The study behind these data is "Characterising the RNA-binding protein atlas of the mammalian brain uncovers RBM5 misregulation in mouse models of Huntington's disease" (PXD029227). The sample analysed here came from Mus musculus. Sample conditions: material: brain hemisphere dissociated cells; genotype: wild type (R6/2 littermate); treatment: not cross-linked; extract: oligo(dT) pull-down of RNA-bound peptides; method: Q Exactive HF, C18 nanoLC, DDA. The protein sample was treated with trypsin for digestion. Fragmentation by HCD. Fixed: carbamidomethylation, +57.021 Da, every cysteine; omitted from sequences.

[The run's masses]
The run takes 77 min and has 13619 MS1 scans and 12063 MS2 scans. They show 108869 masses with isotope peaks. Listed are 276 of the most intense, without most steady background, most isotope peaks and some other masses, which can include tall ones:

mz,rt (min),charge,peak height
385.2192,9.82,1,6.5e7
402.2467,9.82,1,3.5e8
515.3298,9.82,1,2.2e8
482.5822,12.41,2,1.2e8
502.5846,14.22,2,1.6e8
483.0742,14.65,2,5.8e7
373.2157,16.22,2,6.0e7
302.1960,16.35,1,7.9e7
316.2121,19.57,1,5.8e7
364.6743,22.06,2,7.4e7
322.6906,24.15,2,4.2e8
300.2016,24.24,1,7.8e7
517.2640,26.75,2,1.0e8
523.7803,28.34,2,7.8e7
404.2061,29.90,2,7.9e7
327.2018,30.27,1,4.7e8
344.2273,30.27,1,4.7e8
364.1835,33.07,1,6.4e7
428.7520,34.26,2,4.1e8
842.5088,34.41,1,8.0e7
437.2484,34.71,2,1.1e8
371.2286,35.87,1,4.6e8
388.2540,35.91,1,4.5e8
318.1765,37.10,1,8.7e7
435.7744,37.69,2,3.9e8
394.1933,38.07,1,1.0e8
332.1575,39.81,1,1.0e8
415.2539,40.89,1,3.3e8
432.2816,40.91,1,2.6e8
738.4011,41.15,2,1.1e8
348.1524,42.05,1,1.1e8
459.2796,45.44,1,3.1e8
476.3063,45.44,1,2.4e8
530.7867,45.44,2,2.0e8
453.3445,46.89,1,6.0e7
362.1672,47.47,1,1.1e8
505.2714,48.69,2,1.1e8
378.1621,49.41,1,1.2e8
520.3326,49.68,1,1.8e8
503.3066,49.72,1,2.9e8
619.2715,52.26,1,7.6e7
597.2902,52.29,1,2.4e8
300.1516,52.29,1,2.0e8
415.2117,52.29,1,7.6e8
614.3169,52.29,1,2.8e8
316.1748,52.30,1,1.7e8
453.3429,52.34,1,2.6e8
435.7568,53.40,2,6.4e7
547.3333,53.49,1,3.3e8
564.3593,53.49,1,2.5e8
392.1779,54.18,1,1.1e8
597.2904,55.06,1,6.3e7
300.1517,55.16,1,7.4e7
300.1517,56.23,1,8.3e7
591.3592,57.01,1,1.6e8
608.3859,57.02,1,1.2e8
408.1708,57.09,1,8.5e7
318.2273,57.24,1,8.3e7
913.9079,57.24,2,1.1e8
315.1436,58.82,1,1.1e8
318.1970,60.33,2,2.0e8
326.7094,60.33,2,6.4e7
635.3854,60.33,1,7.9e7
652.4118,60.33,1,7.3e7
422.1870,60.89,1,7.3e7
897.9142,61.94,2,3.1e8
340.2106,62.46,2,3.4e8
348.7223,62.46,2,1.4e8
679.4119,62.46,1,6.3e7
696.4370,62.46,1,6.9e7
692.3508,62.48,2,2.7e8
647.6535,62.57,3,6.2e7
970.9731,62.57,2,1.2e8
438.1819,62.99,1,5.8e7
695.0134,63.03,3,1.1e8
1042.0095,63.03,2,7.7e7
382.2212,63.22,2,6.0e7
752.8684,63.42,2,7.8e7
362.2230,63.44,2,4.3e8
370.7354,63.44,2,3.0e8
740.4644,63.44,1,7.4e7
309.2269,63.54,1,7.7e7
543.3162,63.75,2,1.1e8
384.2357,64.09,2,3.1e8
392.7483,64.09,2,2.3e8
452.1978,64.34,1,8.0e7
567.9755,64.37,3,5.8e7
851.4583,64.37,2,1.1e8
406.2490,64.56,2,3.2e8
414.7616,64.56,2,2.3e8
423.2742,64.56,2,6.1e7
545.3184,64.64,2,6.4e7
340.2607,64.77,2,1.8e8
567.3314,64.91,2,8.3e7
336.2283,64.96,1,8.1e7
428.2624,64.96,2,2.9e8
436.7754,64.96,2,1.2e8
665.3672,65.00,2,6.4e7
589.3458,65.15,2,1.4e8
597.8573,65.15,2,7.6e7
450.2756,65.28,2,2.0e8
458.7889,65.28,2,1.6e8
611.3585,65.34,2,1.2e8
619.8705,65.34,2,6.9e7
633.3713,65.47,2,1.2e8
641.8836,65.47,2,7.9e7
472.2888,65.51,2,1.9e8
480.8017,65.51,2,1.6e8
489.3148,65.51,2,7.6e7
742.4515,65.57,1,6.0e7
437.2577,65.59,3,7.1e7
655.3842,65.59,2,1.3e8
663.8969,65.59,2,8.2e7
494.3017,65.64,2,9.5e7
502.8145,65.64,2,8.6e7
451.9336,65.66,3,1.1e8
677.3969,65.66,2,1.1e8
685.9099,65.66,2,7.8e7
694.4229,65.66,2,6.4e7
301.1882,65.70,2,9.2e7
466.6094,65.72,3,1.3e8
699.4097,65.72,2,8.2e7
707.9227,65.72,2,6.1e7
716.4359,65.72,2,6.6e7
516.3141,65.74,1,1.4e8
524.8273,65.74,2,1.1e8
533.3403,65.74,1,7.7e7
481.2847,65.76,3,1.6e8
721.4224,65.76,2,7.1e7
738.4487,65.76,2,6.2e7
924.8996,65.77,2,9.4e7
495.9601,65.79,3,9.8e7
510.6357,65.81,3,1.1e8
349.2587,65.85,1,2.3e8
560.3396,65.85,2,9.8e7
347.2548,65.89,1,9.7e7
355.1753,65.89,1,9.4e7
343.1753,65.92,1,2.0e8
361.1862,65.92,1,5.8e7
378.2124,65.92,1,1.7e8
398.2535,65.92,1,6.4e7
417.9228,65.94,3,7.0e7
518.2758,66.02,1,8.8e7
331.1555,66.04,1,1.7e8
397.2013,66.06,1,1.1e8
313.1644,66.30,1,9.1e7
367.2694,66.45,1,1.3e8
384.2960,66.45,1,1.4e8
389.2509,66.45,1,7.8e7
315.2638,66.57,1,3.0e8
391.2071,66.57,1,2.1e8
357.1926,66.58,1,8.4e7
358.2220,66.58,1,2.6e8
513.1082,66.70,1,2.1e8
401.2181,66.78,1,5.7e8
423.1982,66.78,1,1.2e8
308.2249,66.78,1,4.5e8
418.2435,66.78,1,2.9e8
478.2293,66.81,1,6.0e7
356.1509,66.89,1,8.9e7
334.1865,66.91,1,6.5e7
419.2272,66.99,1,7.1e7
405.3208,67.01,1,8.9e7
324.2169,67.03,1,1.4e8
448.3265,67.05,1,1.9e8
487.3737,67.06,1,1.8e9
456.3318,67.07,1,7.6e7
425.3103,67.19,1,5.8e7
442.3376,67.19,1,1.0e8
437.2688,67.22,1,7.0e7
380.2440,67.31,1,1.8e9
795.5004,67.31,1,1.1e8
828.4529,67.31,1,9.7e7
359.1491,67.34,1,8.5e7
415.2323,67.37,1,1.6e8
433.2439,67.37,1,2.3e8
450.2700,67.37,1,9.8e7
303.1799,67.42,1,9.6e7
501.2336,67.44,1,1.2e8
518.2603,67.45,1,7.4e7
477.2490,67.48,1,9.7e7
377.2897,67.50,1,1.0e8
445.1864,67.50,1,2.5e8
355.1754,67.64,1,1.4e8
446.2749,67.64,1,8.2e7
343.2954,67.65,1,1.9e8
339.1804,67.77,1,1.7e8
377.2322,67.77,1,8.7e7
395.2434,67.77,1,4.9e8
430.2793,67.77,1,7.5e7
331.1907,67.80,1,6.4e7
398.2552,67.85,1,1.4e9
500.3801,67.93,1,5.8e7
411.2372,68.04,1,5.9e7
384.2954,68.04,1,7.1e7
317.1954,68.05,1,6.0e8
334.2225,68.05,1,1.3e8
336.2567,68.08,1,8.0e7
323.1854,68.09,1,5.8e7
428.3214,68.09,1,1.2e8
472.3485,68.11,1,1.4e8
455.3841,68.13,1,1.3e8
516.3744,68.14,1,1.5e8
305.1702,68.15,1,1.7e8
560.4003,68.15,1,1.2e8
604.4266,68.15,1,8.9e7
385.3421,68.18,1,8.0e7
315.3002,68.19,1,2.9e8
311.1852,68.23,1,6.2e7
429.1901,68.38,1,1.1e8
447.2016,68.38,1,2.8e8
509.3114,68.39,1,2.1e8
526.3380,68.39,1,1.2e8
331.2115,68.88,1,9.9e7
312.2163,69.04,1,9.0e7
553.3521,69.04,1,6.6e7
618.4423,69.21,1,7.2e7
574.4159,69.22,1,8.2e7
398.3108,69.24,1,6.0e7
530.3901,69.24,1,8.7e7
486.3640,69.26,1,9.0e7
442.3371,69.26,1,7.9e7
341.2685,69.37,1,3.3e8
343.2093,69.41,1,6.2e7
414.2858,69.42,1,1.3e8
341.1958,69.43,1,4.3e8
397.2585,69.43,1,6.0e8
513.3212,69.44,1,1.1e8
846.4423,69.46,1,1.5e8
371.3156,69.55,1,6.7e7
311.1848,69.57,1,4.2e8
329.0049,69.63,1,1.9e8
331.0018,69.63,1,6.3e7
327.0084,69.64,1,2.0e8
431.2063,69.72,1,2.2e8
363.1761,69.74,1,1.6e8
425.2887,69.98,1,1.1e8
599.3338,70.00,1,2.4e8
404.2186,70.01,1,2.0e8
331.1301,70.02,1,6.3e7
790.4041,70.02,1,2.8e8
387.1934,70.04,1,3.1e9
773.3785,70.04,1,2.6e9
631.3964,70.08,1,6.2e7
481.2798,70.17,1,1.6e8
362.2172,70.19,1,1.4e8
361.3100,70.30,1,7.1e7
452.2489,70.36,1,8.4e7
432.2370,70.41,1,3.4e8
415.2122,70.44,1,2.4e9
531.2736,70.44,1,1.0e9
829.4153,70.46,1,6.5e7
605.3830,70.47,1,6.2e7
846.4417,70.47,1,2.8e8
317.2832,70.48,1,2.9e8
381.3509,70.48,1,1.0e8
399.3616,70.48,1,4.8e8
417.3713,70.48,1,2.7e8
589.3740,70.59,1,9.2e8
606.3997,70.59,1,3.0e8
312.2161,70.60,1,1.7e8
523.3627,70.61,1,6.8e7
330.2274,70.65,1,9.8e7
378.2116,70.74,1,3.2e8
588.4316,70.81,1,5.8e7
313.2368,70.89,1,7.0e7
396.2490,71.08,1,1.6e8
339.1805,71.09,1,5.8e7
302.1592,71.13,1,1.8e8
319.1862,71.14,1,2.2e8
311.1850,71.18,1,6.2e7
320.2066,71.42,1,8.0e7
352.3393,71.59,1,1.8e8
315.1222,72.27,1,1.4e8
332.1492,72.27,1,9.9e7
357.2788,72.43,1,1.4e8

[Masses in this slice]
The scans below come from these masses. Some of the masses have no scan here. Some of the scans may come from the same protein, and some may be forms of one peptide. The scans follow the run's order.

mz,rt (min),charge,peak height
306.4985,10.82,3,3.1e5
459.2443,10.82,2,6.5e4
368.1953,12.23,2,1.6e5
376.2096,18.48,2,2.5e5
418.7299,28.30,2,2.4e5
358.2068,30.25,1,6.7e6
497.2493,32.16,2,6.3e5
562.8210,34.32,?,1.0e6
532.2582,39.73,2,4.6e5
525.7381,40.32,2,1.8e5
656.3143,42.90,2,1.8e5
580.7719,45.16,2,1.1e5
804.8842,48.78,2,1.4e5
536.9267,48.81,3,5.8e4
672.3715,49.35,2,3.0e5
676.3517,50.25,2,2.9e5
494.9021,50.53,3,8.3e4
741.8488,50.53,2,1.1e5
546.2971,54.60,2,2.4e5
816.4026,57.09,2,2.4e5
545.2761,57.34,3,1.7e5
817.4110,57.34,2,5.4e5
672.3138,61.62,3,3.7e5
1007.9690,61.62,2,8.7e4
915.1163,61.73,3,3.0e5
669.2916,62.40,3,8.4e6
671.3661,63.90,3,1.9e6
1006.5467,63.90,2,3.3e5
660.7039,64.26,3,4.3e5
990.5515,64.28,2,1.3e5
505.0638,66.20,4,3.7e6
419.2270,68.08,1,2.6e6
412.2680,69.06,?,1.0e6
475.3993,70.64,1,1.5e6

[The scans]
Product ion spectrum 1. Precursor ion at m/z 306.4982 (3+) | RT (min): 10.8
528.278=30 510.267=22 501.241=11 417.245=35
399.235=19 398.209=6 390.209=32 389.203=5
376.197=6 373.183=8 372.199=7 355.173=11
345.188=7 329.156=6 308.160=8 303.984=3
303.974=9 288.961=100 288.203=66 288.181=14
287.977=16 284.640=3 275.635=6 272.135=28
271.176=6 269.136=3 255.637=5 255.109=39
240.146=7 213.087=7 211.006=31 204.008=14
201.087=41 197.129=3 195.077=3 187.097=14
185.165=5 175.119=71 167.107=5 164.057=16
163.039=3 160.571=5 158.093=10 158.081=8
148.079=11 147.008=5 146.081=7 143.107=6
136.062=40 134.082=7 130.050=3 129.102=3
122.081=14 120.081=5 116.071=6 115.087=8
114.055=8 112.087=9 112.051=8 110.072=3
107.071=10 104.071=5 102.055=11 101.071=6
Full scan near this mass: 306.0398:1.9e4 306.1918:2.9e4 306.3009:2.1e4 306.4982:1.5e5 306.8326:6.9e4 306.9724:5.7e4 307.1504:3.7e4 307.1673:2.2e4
Peak annotations: y1 +R (175.119); y2 +L (288.203); y3 +E (417.245); b2 +DR (272.135); b3 +T (373.183); b3++ (187.097); b4 +Q (501.241); y1-NH3 (158.093); y2-NH3 (271.176); y3-H2O (399.235); y4-NH3 (528.278); b2-NH3 (255.109); b3-H2O (355.173); a3 (345.188); imm. Q (101.071); imm. E (102.055); imm. R-NH3 (112.087)
Hits:
#1 DRTQELR: 0.99
Protein: Syntaxin-1B (Stx1b, P61264) (or a close relative)

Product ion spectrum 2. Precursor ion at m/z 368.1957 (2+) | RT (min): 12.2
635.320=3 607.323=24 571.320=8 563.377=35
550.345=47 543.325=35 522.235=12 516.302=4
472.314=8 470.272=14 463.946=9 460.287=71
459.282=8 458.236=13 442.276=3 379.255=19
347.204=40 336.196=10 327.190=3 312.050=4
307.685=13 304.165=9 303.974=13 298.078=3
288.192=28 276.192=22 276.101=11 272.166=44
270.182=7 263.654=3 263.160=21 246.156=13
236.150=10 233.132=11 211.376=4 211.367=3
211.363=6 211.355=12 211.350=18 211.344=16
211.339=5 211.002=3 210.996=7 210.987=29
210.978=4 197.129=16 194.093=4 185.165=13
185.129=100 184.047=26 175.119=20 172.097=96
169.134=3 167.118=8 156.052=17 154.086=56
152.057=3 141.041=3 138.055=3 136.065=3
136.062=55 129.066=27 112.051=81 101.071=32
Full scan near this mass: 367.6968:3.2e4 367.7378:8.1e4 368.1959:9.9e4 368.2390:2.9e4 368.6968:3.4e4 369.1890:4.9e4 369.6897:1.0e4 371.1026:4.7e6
Peak annotations: y1 +R (175.119); y2 +A (246.156); y3 +T (347.204); y4 +L (460.287); y5 +M[+15.9949] (607.323); y5++ (304.165); b2 +GA (129.066); b3 +M[+15.9949] (276.101); y4-H2O (442.276); y5-CH4SO (543.325); y5-CH4SO++ (272.166); a2 (101.071); precursor-CH4SO++ (336.196)
Hits:
#1 GAM[+15.9949]LTAR: 0.98
Protein: Intercellular adhesion molecule 5 (Icam5, Q60625)

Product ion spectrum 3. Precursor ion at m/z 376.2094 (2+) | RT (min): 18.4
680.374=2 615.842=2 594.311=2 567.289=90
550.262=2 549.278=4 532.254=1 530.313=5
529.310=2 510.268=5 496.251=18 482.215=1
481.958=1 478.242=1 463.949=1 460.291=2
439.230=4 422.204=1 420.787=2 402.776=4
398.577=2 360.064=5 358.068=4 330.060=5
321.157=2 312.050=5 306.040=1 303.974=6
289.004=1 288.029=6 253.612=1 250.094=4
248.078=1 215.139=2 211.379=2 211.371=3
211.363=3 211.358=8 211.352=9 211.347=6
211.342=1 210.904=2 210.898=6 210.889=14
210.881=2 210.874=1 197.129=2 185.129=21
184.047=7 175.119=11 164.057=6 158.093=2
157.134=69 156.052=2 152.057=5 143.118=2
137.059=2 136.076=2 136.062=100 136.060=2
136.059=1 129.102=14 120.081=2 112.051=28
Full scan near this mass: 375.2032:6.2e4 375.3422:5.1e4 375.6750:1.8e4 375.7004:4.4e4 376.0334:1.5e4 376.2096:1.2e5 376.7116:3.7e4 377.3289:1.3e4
Peak annotations: y1 +R (175.119); y3 +TY (439.230); y4 +G (496.251); y5 +A (567.289); y6 +L (680.374); b2 +AL (185.129); y1-NH3 (158.093); y2-NH3 (321.157); y3-NH3 (422.204); y4-H2O (478.242); y5-H2O (549.278); y5-NH3 (550.262); a2 (157.134); imm. Y (136.076)
Hits:
#1 ALAGTYR: 0.98
Protein: Intercellular adhesion molecule 5 (Icam5, Q60625)

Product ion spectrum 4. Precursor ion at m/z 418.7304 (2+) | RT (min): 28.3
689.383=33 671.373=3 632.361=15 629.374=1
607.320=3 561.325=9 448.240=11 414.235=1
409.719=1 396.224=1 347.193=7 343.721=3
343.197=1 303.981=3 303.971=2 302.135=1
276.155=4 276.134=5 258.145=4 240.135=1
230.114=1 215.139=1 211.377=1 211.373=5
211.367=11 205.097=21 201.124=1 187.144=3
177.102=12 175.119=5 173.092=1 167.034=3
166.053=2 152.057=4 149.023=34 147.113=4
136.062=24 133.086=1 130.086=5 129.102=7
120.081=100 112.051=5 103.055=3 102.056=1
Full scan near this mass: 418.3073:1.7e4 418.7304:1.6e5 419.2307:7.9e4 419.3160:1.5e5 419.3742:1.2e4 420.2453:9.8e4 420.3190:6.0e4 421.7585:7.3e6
Peak annotations: y1 +K (147.113); y2 +E (276.155); y3 +A (347.193); y4 +T (448.240); y5 +L (561.325); y6 +A (632.361); y7 +G (689.383); b2 +FG (205.097); b3 +A (276.134); y1-H2O (129.102); y1-NH3 (130.086); y2-H2O (258.145); y7-H2O (671.373); a2 (177.102); int TA (173.092); int LT-CO (187.144); int LT (215.139); int TAE (302.135); int GALT (343.197); imm. E (102.056); imm. F (120.081)
Hits:
#1 FGALTAEK: 0.99
Protein: Acyl-protein thioesterase 2 (Lypla2, Q9WTL7)

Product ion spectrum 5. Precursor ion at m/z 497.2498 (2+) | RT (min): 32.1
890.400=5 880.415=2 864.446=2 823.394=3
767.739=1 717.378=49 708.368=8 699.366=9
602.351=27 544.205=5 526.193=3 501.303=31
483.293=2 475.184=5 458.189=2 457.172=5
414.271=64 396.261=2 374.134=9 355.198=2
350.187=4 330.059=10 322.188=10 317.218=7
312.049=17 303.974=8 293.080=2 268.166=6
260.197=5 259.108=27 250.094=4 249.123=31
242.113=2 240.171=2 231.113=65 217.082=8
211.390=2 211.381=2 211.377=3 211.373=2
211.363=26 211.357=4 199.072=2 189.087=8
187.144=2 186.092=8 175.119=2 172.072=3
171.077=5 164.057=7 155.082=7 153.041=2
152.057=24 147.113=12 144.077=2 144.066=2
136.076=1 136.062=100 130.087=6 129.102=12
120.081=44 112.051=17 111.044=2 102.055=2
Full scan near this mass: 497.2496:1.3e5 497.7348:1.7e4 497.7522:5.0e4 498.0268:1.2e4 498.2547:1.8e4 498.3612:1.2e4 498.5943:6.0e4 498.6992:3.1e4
Peak annotations: y1 +K (147.113); y2 +L (260.197); y3 +G (317.218); y4 +P (414.271); y5 +S (501.303); y6 +T (602.351); y7 +D (717.378); y8 +F (864.446); y1-H2O (129.102); y1-NH3 (130.087); y4-H2O (396.261); y5-H2O (483.293); y7-H2O (699.366); y7-H2O++ (350.187); b2-H2O (259.108); b3-H2O (374.134); b4-H2O (475.184); a1 (102.055); a2 (249.123); int PG (155.082); int TS-H2O (171.077); int TS (189.087); int DT-H2O (199.072); int DT (217.082); int SPG (242.113); int PGL (268.166); int SPGL (355.198); imm. F (120.081)
Hits:
#1 EFDTSPGLK: 0.99
Protein: Brefeldin A-inhibited guanine nucleotide-exchange protein 3 (Arfgef3, Q3UGY8)

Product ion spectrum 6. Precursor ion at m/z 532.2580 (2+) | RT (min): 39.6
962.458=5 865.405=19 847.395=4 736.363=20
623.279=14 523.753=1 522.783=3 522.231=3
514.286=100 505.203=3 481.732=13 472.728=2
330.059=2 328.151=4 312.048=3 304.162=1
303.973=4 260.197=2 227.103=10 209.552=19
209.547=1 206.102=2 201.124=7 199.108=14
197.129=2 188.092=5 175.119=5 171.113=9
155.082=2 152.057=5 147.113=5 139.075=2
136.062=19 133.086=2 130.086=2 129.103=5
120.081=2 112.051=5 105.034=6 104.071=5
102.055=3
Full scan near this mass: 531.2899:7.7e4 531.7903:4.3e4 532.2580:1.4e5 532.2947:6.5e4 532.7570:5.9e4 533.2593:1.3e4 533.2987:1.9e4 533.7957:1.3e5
Peak annotations: y1 +R (175.119); y2 +E (304.162); y3 +W[+31.9898] (522.231); y4 +T (623.279); y5 +L (736.363); y6 +E (865.405); y7 +P (962.458); y7++ (481.732); b2 +TP (199.108); b3 +E (328.151); y3-NH3 (505.203); y6-H2O (847.395); y7-H2O++ (472.728); a2 (171.113); imm. E (102.055)
Hits:
#1 TPELTW[+31.9898]ER: 0.90
Protein: S-adenosylhomocysteine hydrolase-like protein 1 (Ahcyl1, Q80SW1) (or a close relative)

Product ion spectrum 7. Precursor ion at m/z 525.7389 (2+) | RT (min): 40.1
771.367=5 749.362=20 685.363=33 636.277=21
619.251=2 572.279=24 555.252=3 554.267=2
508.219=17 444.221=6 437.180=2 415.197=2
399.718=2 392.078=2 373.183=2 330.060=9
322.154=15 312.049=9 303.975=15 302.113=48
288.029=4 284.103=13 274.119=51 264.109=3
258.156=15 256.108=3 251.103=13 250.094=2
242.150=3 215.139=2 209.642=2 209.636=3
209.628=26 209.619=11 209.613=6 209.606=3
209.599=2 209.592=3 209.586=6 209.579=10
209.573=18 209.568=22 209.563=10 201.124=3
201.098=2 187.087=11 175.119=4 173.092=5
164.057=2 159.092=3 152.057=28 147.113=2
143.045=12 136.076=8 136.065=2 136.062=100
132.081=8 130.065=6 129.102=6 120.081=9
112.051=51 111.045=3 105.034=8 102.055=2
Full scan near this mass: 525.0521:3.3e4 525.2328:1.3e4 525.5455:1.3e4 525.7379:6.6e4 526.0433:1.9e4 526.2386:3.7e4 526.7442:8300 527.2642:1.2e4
Peak annotations: y1 +R (175.119); y2 +M[+15.9949] (322.154); y3 +D (437.180); y4 +A (508.219); y5 +Q (636.277); y6 +L (749.362); b2 +DW (302.113); b3 +L (415.197); y2-CH4SO (258.156); y3-CH4SO (373.183); y4-CH4SO (444.221); y5-CH4SO (572.279); y5-NH3 (619.251); y6-CH4SO (685.363); b2-H2O (284.103); a2 (274.119); imm. W (159.092)
Hits:
#1 DWLQADM[+15.9949]R: 0.99
Protein: Solute carrier family 12 member 2 (Slc12a2, P55012)

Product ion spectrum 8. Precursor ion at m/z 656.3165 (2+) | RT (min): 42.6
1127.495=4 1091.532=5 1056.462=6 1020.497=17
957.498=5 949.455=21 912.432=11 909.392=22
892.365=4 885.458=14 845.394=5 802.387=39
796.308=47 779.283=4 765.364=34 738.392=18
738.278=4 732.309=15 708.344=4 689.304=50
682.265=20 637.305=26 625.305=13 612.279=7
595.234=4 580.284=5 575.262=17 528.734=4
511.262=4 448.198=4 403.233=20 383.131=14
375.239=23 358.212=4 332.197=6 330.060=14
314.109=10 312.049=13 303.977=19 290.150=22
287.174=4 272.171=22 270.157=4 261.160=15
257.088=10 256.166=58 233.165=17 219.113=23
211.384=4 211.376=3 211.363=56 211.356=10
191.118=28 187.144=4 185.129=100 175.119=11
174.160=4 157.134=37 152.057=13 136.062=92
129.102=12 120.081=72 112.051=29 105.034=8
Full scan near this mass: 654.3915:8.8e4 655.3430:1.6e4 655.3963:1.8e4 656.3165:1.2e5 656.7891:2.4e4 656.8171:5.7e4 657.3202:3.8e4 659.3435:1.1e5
Peak annotations: y1 +R (175.119); y2 +P (272.171); y4 +M[+31.9898]C (595.234); y5 +S (682.265); y6 +N (796.308); y7 +L (909.392); y8 +F (1056.462); y8++ (528.734); y9 +A (1127.495); b2 +LA (185.129); b3 +A (256.166); b4 +F (403.233); y6-NH3 (779.283); y7-NH3 (892.365); a2 (157.134); a4 (375.239); int AAF (290.150); int AFL (332.197); imm. F (120.081)
Hits:
#1 LAAFLNSM[+31.9898]CPR: 0.90
Protein: Fatty-acid amide hydrolase 1 (Faah, O08914)

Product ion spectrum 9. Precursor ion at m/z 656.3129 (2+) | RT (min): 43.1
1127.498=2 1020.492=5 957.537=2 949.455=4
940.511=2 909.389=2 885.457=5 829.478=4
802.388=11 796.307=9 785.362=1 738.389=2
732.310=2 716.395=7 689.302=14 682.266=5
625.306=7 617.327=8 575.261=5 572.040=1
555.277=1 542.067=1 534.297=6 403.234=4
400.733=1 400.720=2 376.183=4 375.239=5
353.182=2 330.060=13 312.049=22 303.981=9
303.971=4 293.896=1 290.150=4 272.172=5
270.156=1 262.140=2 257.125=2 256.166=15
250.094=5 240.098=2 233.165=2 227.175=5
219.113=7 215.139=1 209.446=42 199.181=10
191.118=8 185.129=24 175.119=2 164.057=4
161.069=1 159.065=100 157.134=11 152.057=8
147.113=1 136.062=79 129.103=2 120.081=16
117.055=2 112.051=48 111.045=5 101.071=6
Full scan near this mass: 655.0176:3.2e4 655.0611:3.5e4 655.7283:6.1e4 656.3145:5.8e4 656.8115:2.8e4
Same precursor as scan 8. The peaks in common include that scan's b3, b4, y1, y2, y5, y6, y7 and y9.
Peak annotations: y1 +R (175.119); y2 +P (272.172); y5 +SM[+31.9898]C (682.266); y6 +N (796.307); y7 +L (909.389); y9 +AF (1127.498); b2 +LA (185.129); b3 +A (256.166); b4 +F (403.234); a2 (157.134); a4 (375.239); imm. F (120.081)
Hits:
#1 LAAFLNSM[+31.9898]CPR: 0.75
Protein: Fatty-acid amide hydrolase 1 (Faah, O08914), if the peptide is right

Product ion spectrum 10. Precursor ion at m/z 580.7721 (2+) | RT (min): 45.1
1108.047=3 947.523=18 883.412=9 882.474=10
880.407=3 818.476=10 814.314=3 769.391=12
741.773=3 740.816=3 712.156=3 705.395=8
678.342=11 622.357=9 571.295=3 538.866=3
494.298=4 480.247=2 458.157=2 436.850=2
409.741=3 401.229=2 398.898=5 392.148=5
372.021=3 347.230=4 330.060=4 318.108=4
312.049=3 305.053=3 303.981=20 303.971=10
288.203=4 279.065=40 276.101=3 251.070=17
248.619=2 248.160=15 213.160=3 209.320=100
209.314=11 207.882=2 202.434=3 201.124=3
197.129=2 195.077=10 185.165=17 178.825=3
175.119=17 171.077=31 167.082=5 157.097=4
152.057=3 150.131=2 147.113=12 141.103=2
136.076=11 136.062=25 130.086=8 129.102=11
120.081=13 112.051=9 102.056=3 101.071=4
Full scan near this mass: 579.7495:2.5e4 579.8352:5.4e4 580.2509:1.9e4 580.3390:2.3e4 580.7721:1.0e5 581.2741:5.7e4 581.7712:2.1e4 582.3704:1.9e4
Peak annotations: y1 +K (147.113); y2 +T (248.160); y3 +V (347.230); y4 +F (494.298); y5 +Q (622.357); y6 +M[+15.9949] (769.391); y7 +L (882.474); b2 +DM[+31.9898] (279.065); b3 +L (392.148); b6 +M[+15.9949]QF (814.314); y1-H2O (129.102); y1-NH3 (130.086); y6-CH4SO (705.395); y7-CH4SO (818.476); a2 (251.070); imm. Q (101.071); imm. F (120.081)
Hits:
#1 DM[+31.9898]LM[+15.9949]QFVTK: 0.85
Protein: Dynamin-1 (Dnm1, P39053)

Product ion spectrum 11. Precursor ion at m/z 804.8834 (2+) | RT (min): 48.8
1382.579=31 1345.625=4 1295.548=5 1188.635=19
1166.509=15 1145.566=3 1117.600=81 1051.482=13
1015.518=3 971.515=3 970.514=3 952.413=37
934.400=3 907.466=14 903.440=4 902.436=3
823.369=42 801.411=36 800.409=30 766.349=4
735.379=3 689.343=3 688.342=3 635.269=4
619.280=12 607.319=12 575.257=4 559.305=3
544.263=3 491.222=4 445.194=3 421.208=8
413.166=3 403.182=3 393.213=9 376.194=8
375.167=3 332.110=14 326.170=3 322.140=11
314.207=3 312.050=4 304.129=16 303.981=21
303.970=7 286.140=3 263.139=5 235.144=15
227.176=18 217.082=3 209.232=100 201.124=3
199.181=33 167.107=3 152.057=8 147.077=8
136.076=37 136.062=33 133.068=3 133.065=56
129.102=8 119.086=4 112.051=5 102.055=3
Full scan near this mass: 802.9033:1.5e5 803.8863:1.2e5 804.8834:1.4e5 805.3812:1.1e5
Peak annotations: y3 +SNR (376.194); y4 +D (491.222); y5 +Q (619.280); y6 +F (766.349); y7 +G (823.369); y8 +E (952.413); y9 +V (1051.482); y10 +D (1166.509); y11 +E (1295.548); y12 +S (1382.579); b2 +LL (227.176); b3 +S (314.207); y7-H2O++ (403.182); y8-H2O (934.400); a2 (199.181); int VEG (286.140); int SED (332.110); int LSED (445.194); imm. E (102.055)
Hits:
#1 LLSEDVEGFQDSNR: 0.99
Protein: Hephaestin (Heph, Q9Z0Z4)

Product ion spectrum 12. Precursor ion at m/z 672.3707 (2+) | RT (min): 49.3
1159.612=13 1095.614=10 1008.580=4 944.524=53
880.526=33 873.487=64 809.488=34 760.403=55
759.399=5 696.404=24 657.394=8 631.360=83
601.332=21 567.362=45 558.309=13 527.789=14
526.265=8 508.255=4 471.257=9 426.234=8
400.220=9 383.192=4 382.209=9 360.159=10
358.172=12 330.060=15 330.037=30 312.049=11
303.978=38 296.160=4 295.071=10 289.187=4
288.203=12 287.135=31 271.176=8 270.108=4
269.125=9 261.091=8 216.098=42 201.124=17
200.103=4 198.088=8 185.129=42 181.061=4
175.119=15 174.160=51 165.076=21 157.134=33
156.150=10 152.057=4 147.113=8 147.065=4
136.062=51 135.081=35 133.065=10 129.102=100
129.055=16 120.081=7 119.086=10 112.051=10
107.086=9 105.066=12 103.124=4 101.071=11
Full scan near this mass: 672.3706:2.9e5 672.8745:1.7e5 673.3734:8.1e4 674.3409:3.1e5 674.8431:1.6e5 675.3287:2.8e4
Peak annotations: y1 +R (175.119); y2 +L (288.203); y5 +PM[+15.9949]V (631.360); y6 +E (760.403); y7 +L (873.487); y8 +A (944.524); y10 +SQ (1159.612); b2 +LA (185.129); b4 +SQ (400.220); b5 +A (471.257); y2-NH3 (271.176); y5-CH4SO (567.362); y6-CH4SO (696.404); y7-CH4SO (809.488); y8-CH4SO (880.526); y9-CH4SO (1008.580); y9-H2O++ (527.789); y10-CH4SO (1095.614); b4-H2O (382.209); b4-NH3 (383.192); a2 (157.134); int ASQ-H2O (269.125); int ASQ (287.135); int ASQA (358.172); imm. Q (101.071)
Hits:
#1 LASQALEPM[+15.9949]VLR: 0.99
Protein: WD repeat and FYVE domain-containing protein 3 (Wdfy3, Q6VNB8)

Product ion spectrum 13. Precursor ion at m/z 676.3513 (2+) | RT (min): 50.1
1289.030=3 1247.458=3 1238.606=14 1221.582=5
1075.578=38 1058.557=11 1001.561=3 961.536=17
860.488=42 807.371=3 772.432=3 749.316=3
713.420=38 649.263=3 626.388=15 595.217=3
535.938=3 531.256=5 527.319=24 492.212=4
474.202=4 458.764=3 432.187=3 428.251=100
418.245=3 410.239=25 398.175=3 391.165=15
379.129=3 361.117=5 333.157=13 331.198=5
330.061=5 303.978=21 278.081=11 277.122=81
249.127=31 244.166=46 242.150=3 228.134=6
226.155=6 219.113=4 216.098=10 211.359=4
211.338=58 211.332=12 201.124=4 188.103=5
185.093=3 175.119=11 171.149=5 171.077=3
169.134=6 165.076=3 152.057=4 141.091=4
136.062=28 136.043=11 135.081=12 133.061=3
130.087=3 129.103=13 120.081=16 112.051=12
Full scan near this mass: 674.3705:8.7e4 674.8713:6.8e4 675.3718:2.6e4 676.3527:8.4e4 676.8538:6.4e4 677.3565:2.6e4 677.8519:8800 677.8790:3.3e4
Peak annotations: y2 +PK (244.166); y3 +S (331.198); y4 +P (428.251); y5 +V (527.319); y6 +V (626.388); y7 +S (713.420); y8 +F (860.488); y9 +T (961.536); y10 +N (1075.578); y11 +M[+31.9898] (1238.606); b2 +IM[+31.9898] (277.122); b3 +N (391.165); b4 +T (492.212); y1-H2O (129.103); y1-NH3 (130.087); y2-H2O (226.155); y4-H2O (410.239); y10-NH3 (1058.557); y11-NH3 (1221.582); b4-H2O (474.202); b7-H2O (807.371); a2 (249.127); int PS (185.093); int NT-CO (188.103); int NT (216.098); int M[+31.9898]N (278.081); int M[+31.9898]NT-H2O (361.117); int M[+31.9898]NT (379.129); imm. F (120.081)
Hits:
#1 IM[+31.9898]NTFSVVPSPK: 0.90
Protein: Tubulin beta-4B chain (Tubb4b, P68372) (or a close relative)

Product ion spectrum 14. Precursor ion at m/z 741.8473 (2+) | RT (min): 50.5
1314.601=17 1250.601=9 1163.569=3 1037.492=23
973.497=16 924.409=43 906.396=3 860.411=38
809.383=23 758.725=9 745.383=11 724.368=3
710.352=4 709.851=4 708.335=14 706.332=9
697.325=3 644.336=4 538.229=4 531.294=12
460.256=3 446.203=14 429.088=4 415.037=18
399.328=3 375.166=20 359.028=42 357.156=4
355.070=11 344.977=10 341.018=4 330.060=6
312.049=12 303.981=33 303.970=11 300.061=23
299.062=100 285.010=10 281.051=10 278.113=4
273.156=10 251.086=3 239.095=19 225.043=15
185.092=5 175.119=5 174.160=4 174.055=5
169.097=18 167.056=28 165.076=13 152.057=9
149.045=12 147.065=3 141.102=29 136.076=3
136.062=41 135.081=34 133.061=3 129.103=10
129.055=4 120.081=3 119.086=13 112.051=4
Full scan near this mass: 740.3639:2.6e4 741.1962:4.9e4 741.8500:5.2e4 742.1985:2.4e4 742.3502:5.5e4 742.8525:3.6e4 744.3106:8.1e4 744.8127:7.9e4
Peak annotations: y1 +R (175.119); y4 +SEM[+15.9949] (538.229); y6 +GL (708.335); y7 +T (809.383); y8 +D (924.409); y9 +I (1037.492); y11 +SW[+3.9949] (1314.601); y12++ +P (706.332); b2 +AP (169.097); b4 +SW[+3.9949] (446.203); y6-CH4SO (644.336); y7-CH4SO (745.383); y8-CH4SO (860.411); y8-H2O (906.396); y9-CH4SO (973.497); y10-CH4SO (1163.569); y11-CH4SO (1250.601); y12-H2O++ (697.325); a2 (141.102); precursor-CH4SO++ (709.851); int PSW[+3.9949]-H2O (357.156); int PSW[+3.9949] (375.166); precursor-CH4SO++ iso1 (710.352)
Hits:
#1 APSW[+3.9949]IDTGLSEM[+15.9949]R: 0.90
Protein: Alpha-crystallin B chain (Cryab, P23927)

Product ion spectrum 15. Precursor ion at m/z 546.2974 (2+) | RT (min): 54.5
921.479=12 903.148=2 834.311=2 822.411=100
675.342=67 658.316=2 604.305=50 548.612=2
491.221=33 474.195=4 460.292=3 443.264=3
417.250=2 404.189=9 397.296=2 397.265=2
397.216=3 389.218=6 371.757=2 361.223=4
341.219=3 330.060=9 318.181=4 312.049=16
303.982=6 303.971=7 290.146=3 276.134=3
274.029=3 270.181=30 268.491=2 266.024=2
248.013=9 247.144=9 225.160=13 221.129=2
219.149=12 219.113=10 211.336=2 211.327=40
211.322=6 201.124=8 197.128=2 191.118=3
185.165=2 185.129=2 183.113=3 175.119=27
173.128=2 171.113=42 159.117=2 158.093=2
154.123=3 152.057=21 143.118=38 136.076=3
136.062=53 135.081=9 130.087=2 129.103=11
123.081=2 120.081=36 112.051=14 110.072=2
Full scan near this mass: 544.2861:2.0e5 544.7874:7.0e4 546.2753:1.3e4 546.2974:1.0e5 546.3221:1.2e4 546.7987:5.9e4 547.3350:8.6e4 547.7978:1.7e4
Peak annotations: y1 +R (175.119); y2 +D (290.146); y3 +N (404.189); y4 +S (491.221); y5 +I (604.305); y6 +A (675.342); y7 +F (822.411); y8 +V (921.479); b2 +GL (171.113); b3 +V (270.181); b4 +F (417.250); y1-NH3 (158.093); y4-NH3 (474.195); y6-NH3 (658.316); a2 (143.118); int IS-CO (173.128); int IS-H2O (183.113); int AI (185.129); int FA-CO (191.118); int IS (201.124); int FA (219.113); int VF-CO (219.149); int VF (247.144); int VFA (318.181); imm. F (120.081)
Hits:
#1 GLVFAISNDR: 0.99
Protein: Serine/threonine-protein kinase DCLK2 (Dclk2, Q6PGN3)

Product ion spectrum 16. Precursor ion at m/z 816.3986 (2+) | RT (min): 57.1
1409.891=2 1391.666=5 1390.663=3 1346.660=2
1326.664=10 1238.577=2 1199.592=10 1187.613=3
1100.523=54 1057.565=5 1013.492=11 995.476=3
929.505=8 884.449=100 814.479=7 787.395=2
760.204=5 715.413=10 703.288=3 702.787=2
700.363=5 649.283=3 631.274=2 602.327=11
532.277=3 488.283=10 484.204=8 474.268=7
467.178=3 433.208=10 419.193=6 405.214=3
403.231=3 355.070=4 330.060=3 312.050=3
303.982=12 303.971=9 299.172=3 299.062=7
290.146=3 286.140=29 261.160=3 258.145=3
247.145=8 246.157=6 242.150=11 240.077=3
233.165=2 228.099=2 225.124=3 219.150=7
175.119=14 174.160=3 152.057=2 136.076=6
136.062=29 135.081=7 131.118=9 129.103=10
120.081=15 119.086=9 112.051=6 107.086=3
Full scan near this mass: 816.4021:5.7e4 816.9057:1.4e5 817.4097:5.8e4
Peak annotations: y1 +R (175.119); y2 +A (246.157); y4 +LE (488.283); y6 +PD (700.363); y7 +S (787.395); y8 +P (884.449); y9 +E (1013.492); y10 +S (1100.523); y11 +V (1199.592); y12 +F (1346.660); b3 +GDI (286.140); b4 +F (433.208); b5 +V (532.277); y9-H2O (995.476); a3 (258.145); a4 (405.214); int FV-CO (219.150); int IF-CO (233.165); int FV (247.145); int IF (261.160); imm. F (120.081)
Hits:
#1 GDIFVSEPSPDLEAR: 0.99
Protein: Tectonin beta-propeller repeat-containing protein 1 (Tecpr1, Q80VP0)

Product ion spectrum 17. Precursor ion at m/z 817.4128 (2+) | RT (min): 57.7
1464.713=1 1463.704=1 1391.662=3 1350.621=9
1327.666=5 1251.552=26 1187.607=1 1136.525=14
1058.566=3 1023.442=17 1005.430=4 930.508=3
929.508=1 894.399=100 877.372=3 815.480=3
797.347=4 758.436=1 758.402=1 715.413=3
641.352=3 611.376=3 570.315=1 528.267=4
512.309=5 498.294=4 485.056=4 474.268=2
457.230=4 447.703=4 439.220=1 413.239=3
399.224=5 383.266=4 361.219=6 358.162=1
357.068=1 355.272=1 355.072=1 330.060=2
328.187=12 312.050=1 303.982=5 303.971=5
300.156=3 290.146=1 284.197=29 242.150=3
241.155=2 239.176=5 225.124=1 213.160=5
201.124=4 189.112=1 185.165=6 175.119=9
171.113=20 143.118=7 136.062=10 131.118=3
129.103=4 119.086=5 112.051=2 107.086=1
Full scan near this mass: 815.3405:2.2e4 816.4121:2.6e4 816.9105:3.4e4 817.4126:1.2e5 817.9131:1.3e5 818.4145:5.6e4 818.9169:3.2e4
Peak annotations: y1 +R (175.119); y3 +SV (361.219); y7 (797.347); y8 +P (894.399); y8++ (447.703); y9 +E (1023.442); y10 +L (1136.525); y11 +D (1251.552); y12 +V (1350.621); y13 +L (1463.704); b2 +AV (171.113); b3 +L (284.197); b4 +V (383.266); b5 +D (498.294); b6 +L (611.376); y8-NH3 (877.372); y9-H2O (1005.430); a2 (143.118); a4 (355.272); int VL-CO (185.165); int VL (213.160); int LVD (328.187); int DLE (358.162); int VDLE (457.230); y13 iso1 (1464.713)
Hits:
#1 AVLVDLEPGTM[+31.9898]DSVR: 0.85
Protein: Tubulin beta-4B chain (Tubb4b, P68372) (or a close relative)

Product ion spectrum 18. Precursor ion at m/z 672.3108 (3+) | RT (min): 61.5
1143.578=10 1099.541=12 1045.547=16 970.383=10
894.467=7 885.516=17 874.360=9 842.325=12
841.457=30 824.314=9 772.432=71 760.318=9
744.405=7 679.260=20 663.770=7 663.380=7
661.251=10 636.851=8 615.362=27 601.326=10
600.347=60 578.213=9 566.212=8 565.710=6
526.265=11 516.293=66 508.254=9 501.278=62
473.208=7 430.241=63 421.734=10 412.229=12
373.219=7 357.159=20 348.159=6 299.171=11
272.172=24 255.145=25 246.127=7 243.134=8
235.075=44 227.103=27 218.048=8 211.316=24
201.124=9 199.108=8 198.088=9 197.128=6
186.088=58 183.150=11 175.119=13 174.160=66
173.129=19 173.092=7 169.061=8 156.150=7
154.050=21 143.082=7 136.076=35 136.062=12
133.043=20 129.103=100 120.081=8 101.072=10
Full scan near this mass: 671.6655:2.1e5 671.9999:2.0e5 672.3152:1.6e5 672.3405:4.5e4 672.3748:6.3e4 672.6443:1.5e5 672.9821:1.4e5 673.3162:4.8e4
Peak annotations: y1 +R (175.119); y2 +P (272.172); y3 +T (373.219); y4 +G (430.241); y5 +A (501.278); y6 +V (600.347); y8 +TA (772.432); y9 +L (885.516); y10 +C (1045.547); b2 +SM[+15.9949] (235.075); b3 +I (348.159); b5 +DD (578.213); b6 +T (679.260); b7 +Y (842.325); b8 +Q (970.383); y2-NH3 (255.145); y4-H2O (412.229); b6-H2O (661.251); b7-H2O (824.314); int TA (173.092); int TP (199.108); imm. Q (101.072); imm. C(cam) (133.043); imm. Y (136.076)
Hits:
#1 SM[+15.9949]IDDTYQCLTAVAGTPR: 0.99
Protein: Neurochondrin (Ncdn, Q9Z0E0)
Likely co-fragmented peptide: ANIPIM[+15.9949]DTGENPEVPFPR, charge 3, m/z 671.66; its peaks: b2 (186.088); b3 (299.171); y4 (516.293); y5 (615.362); y6 (744.405); y7 (841.457)

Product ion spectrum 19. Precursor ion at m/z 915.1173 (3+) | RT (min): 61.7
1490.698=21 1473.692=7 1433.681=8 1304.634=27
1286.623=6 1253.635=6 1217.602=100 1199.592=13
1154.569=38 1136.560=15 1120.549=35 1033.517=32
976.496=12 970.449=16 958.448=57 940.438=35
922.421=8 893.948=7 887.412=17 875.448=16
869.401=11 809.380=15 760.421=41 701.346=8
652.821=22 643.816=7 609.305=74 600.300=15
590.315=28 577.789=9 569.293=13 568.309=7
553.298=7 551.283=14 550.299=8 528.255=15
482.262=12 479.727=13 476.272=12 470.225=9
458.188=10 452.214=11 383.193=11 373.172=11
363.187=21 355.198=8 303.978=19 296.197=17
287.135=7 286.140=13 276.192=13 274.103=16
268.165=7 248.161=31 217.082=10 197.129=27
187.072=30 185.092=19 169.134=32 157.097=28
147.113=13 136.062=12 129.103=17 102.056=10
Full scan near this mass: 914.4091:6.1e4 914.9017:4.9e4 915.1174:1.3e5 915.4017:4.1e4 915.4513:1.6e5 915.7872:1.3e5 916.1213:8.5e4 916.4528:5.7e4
Peak annotations: y1 +K (147.113); y2 +T (248.161); y3 +D (363.187); y4 +L (476.272); y5 +N (590.315); y7 +GL (760.421); y8 +D (875.448); y9 +T (976.496); y10 +G (1033.517); y11 +S (1120.549); y12 +P (1217.602); y12++ (609.305); y13 +S (1304.634); y13++ (652.821); y14 +E (1433.681); y15 +G (1490.698); b3 +QGT (287.135); b7 (701.346); b9 +GE (887.412); b10 +A (958.448); b12 +PV (1154.569); b13 +V (1253.635); y1-H2O (129.103); y12-H2O (1199.592); y12-H2O++ (600.300); y13-H2O (1286.623); y13-H2O++ (643.816); b4-NH3 (383.193); b5-NH3 (470.225); b6-H2O (568.309); b6-NH3 (569.293); b9-H2O (869.401); b10-H2O (940.438); b12-H2O (1136.560); int VG (157.097); int PV-CO (169.134); int SP (185.092); int GE (187.072); int PV (197.129); int ES (217.082); int APV (268.165); int GES (274.103); int VGE (286.140); int PVV (296.197); int VGES (373.172); int PSGTD (458.188); int PVVGE (482.262); imm. E (102.056)
Hits:
#1 QGTLSVDGEAPVVGESPSGTDGLNLDTK: 0.99
Protein: Agrin (Agrn, A2ASQ1)

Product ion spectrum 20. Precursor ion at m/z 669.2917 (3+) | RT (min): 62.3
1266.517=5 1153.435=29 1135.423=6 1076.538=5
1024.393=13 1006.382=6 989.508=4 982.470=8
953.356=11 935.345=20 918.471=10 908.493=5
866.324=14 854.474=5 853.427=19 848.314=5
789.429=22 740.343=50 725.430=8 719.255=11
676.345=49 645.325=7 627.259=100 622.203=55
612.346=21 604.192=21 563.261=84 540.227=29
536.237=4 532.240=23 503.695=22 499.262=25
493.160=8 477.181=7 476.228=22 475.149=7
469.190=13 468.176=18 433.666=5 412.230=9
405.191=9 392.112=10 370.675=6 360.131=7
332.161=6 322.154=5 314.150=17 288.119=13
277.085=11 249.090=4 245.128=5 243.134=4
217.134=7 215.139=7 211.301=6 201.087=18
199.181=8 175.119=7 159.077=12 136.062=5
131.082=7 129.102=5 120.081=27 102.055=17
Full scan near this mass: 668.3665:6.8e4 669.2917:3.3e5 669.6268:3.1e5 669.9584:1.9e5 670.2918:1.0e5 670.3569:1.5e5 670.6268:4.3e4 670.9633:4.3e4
Peak annotations: y1 +R (175.119); y3 +MM[+31.9898] (469.190); y4 +A (540.227); y5 +S (627.259); y6 +L (740.343); y6++ (370.675); y7 +L (853.427); y8 +E (982.470); b2 +M[+15.9949]E (277.085); b3 +D (392.112); b4 +T (493.160); b5 +E (622.203); b6 +P (719.255); b7 +F (866.324); b8 +S (953.356); b9 +A (1024.393); b10 +E (1153.435); b11 +L (1266.517); b4-H2O (475.149); b5-H2O (604.192); b7-H2O (848.314); b8-H2O (935.345); b9-H2O (1006.382); b10-H2O (1135.423); a2 (249.090); int SA-CO (131.082); int SA (159.077); int AE (201.087); int EL-CO (215.139); int PF-CO (217.134); int EL (243.134); int PF (245.128); int SAE (288.119); int PFS-H2O (314.150); int PFS (332.161); int PFSAE (532.240); int PFSAEL (645.325); imm. E (102.055); imm. F (120.081)
Hits:
#1 M[+15.9949]EDTEPFSAELLSAMM[+31.9898]R: 0.50
#2 M[+15.9949]EDTEPFSAELLSAM[+31.9898]MR: 0.35
The peaks do not settle the modification site.
Protein: Guanine nucleotide-binding protein G(o) subunit alpha (Gnao1, P18872)

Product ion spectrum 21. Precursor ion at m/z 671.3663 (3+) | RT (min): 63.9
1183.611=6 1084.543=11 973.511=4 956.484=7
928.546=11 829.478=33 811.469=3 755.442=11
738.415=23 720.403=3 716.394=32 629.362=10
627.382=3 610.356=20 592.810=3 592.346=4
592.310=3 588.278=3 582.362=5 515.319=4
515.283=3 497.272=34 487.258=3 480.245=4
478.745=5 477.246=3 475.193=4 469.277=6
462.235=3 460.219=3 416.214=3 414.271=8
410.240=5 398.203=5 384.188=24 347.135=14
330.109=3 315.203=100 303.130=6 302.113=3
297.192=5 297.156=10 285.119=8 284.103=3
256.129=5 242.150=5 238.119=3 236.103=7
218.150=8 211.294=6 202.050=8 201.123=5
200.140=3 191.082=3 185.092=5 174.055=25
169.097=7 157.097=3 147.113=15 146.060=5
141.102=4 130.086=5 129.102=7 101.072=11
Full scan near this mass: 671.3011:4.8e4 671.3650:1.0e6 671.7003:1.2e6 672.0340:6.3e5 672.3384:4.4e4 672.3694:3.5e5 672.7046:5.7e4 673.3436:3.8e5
Peak annotations: y1 +K (147.113); y2 +A (218.150); y3 +P (315.203); y4 +V (414.271); y5 +T (515.319); y6 +N (629.362); y7 +S (716.394); y8 +L (829.478); y9 +V (928.546); b2 +SP (185.092); b3 +A (256.129); b4 +Q (384.188); b5 +I (497.272); b6 +L (610.356); b7 +Q (738.415); b8 +W[+31.9898] (956.484); b9 +Q (1084.543); b10 +V (1183.611); y1-H2O (129.102); y1-NH3 (130.086); y2-H2O (200.140); y2-NH3 (201.123); y3-H2O (297.192); y8-H2O (811.469); b3-H2O (238.119); b5-NH3 (480.245); b6-H2O (592.346); b7-H2O (720.403); a2 (157.097); a5 (469.277); a6 (582.362); int PA-CO (141.102); int PA (169.097); int QI (242.150); int SNT-H2O (285.119); int PAQ (297.156); int SNT (303.130); int QW[+31.9898] (347.135); int PAQI (410.240); int LSNT (416.214); int LQW[+31.9898] (460.219); int QW[+31.9898]Q (475.193); int LQW[+31.9898]Q (588.278); imm. Q (101.072)
Hits:
#1 SPAQILQW[+31.9898]QVLSNTVPAK: 0.90
Protein: Kappa-casein (CSN3, P02668, Bos taurus), a common contaminant

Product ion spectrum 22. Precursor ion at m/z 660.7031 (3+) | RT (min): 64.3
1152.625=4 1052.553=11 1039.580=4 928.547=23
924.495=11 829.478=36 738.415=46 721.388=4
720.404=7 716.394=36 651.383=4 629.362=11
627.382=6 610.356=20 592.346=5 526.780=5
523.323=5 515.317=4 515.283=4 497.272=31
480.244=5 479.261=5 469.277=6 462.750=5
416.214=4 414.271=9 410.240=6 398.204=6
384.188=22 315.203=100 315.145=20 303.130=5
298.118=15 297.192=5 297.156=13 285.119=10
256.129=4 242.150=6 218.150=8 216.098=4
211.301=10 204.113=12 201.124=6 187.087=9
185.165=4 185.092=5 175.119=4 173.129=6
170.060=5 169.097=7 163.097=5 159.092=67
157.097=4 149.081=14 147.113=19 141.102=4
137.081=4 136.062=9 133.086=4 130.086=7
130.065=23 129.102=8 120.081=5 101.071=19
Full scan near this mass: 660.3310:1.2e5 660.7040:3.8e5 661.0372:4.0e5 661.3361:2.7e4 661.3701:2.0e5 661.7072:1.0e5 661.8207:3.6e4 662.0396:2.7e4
Compared with scan 21, this peptide measures about 31.99 Da lighter. The peaks in common include that scan's y2, y3, y4, y5, y6, y7, y8 and y9. Shifted by that mass: that scan's b8 to 924.495, b9 to 1052.553.
Peak annotations: y1 +K (147.113); y2 +A (218.150); y3 +P (315.203); y4 +V (414.271); y5 +T (515.317); y6 +N (629.362); y7 +S (716.394); y8 +L (829.478); y9 +V (928.547); b2 +SP (185.092); b3 +A (256.129); b4 +Q (384.188); b5 +I (497.272); b6 +L (610.356); b7 +Q (738.415); b8 +W (924.495); b9 +Q (1052.553); y1-H2O (129.102); y1-NH3 (130.086); y2-NH3 (201.124); y3-H2O (297.192); y10-NH3 (1039.580); b5-H2O (479.261); b5-NH3 (480.244); b6-H2O (592.346); b7-H2O (720.404); b7-NH3 (721.388); a2 (157.097); a5 (469.277); int PA-CO (141.102); int PA (169.097); int NT (216.098); int QI (242.150); int SNT-H2O (285.119); int PAQ (297.156); int SNT (303.130); int QW (315.145); int PAQI (410.240); int LSNT (416.214); int PAQIL (523.323); int PAQILQ (651.383); imm. Q (101.071); imm. W (159.092)
Hits:
#1 SPAQILQWQVLSNTVPAK: 0.99
Protein: Kappa-casein (CSN3, P02668, Bos taurus), a common contaminant

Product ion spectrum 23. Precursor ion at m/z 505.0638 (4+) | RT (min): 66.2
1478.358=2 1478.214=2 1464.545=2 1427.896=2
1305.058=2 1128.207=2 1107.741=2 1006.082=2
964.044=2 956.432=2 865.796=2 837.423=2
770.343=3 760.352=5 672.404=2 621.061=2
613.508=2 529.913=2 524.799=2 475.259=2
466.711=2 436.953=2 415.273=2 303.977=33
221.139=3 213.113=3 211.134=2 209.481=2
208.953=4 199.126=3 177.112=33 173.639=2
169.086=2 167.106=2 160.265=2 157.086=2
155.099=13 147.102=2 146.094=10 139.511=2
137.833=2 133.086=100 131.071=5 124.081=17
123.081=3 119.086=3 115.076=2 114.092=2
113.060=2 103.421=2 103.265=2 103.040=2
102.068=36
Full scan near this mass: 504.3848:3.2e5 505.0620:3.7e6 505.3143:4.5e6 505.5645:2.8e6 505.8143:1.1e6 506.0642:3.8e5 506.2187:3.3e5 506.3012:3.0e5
Peak annotations: no ion series assigned
Hits: not identified

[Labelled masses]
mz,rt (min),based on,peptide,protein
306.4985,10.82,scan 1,DRTQELR,Stx1b (or a close relative)
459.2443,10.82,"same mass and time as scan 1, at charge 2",DRTQELR,Stx1b (or a close relative)
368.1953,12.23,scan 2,GAM[+15.9949]LTAR,Icam5
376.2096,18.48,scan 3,ALAGTYR,Icam5
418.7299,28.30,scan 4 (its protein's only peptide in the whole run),FGALTAEK,Lypla2 (rests on one peptide)
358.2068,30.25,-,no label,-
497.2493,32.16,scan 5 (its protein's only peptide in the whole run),EFDTSPGLK,Arfgef3 (rests on one peptide)
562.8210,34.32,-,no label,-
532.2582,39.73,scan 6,TPELTW[+31.9898]ER,Ahcyl1 (or a close relative)
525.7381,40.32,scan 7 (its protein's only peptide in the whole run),DWLQADM[+15.9949]R,Slc12a2 (rests on one peptide)
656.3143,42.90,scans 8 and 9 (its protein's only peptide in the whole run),LAAFLNSM[+31.9898]CPR,Faah (rests on one peptide)
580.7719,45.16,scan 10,DM[+31.9898]LM[+15.9949]QFVTK,Dnm1
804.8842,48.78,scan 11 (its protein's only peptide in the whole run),LLSEDVEGFQDSNR,Heph (rests on one peptide)
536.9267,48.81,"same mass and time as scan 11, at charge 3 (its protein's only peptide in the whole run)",LLSEDVEGFQDSNR,Heph (rests on one peptide)
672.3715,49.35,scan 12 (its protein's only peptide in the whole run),LASQALEPM[+15.9949]VLR,Wdfy3 (rests on one peptide)
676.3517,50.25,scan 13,IM[+31.9898]NTFSVVPSPK,Tubb4b (or a close relative)
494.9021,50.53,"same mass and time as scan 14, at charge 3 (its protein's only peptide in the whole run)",APSW[+3.9949]IDTGLSEM[+15.9949]R,Cryab (rests on one peptide)
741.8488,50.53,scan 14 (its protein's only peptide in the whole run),APSW[+3.9949]IDTGLSEM[+15.9949]R,Cryab (rests on one peptide)
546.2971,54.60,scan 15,GLVFAISNDR,Dclk2
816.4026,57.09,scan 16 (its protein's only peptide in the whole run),GDIFVSEPSPDLEAR,Tecpr1 (rests on one peptide)
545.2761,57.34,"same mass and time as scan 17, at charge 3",AVLVDLEPGTM[+31.9898]DSVR,Tubb4b (or a close relative)
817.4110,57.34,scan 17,AVLVDLEPGTM[+31.9898]DSVR,Tubb4b (or a close relative)
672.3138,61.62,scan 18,SM[+15.9949]IDDTYQCLTAVAGTPR,Ncdn
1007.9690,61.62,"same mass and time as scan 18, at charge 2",SM[+15.9949]IDDTYQCLTAVAGTPR,Ncdn
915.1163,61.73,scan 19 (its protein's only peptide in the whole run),QGTLSVDGEAPVVGESPSGTDGLNLDTK,Agrn (rests on one peptide)
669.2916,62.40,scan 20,M[+15.9949]EDTEPFSAELLSAMM[+31.9898]R (site uncertain),Gnao1
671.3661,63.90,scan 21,SPAQILQW[+31.9898]QVLSNTVPAK,"CSN3 of Bos taurus, a contaminant"
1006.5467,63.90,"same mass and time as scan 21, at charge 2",SPAQILQW[+31.9898]QVLSNTVPAK,"CSN3 of Bos taurus, a contaminant"
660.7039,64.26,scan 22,SPAQILQWQVLSNTVPAK,"CSN3 of Bos taurus, a contaminant"
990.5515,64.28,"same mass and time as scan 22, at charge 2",SPAQILQWQVLSNTVPAK,"CSN3 of Bos taurus, a contaminant"
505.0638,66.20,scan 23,no label,-
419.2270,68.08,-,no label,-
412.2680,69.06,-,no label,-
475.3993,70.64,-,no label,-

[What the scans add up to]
- Scans 2 and 3: 2 peptides of Intercellular adhesion molecule 5 (Icam5, Q60625). These scans cover residues 178-184 and 463-469 of its 917 residues.
- Scans 13 and 17: 2 peptides of Tubulin beta-4B chain (Tubb4b, P68372). These scans cover residues 63-77 and 163-174 of its 445 residues. Each could also come from a close relative.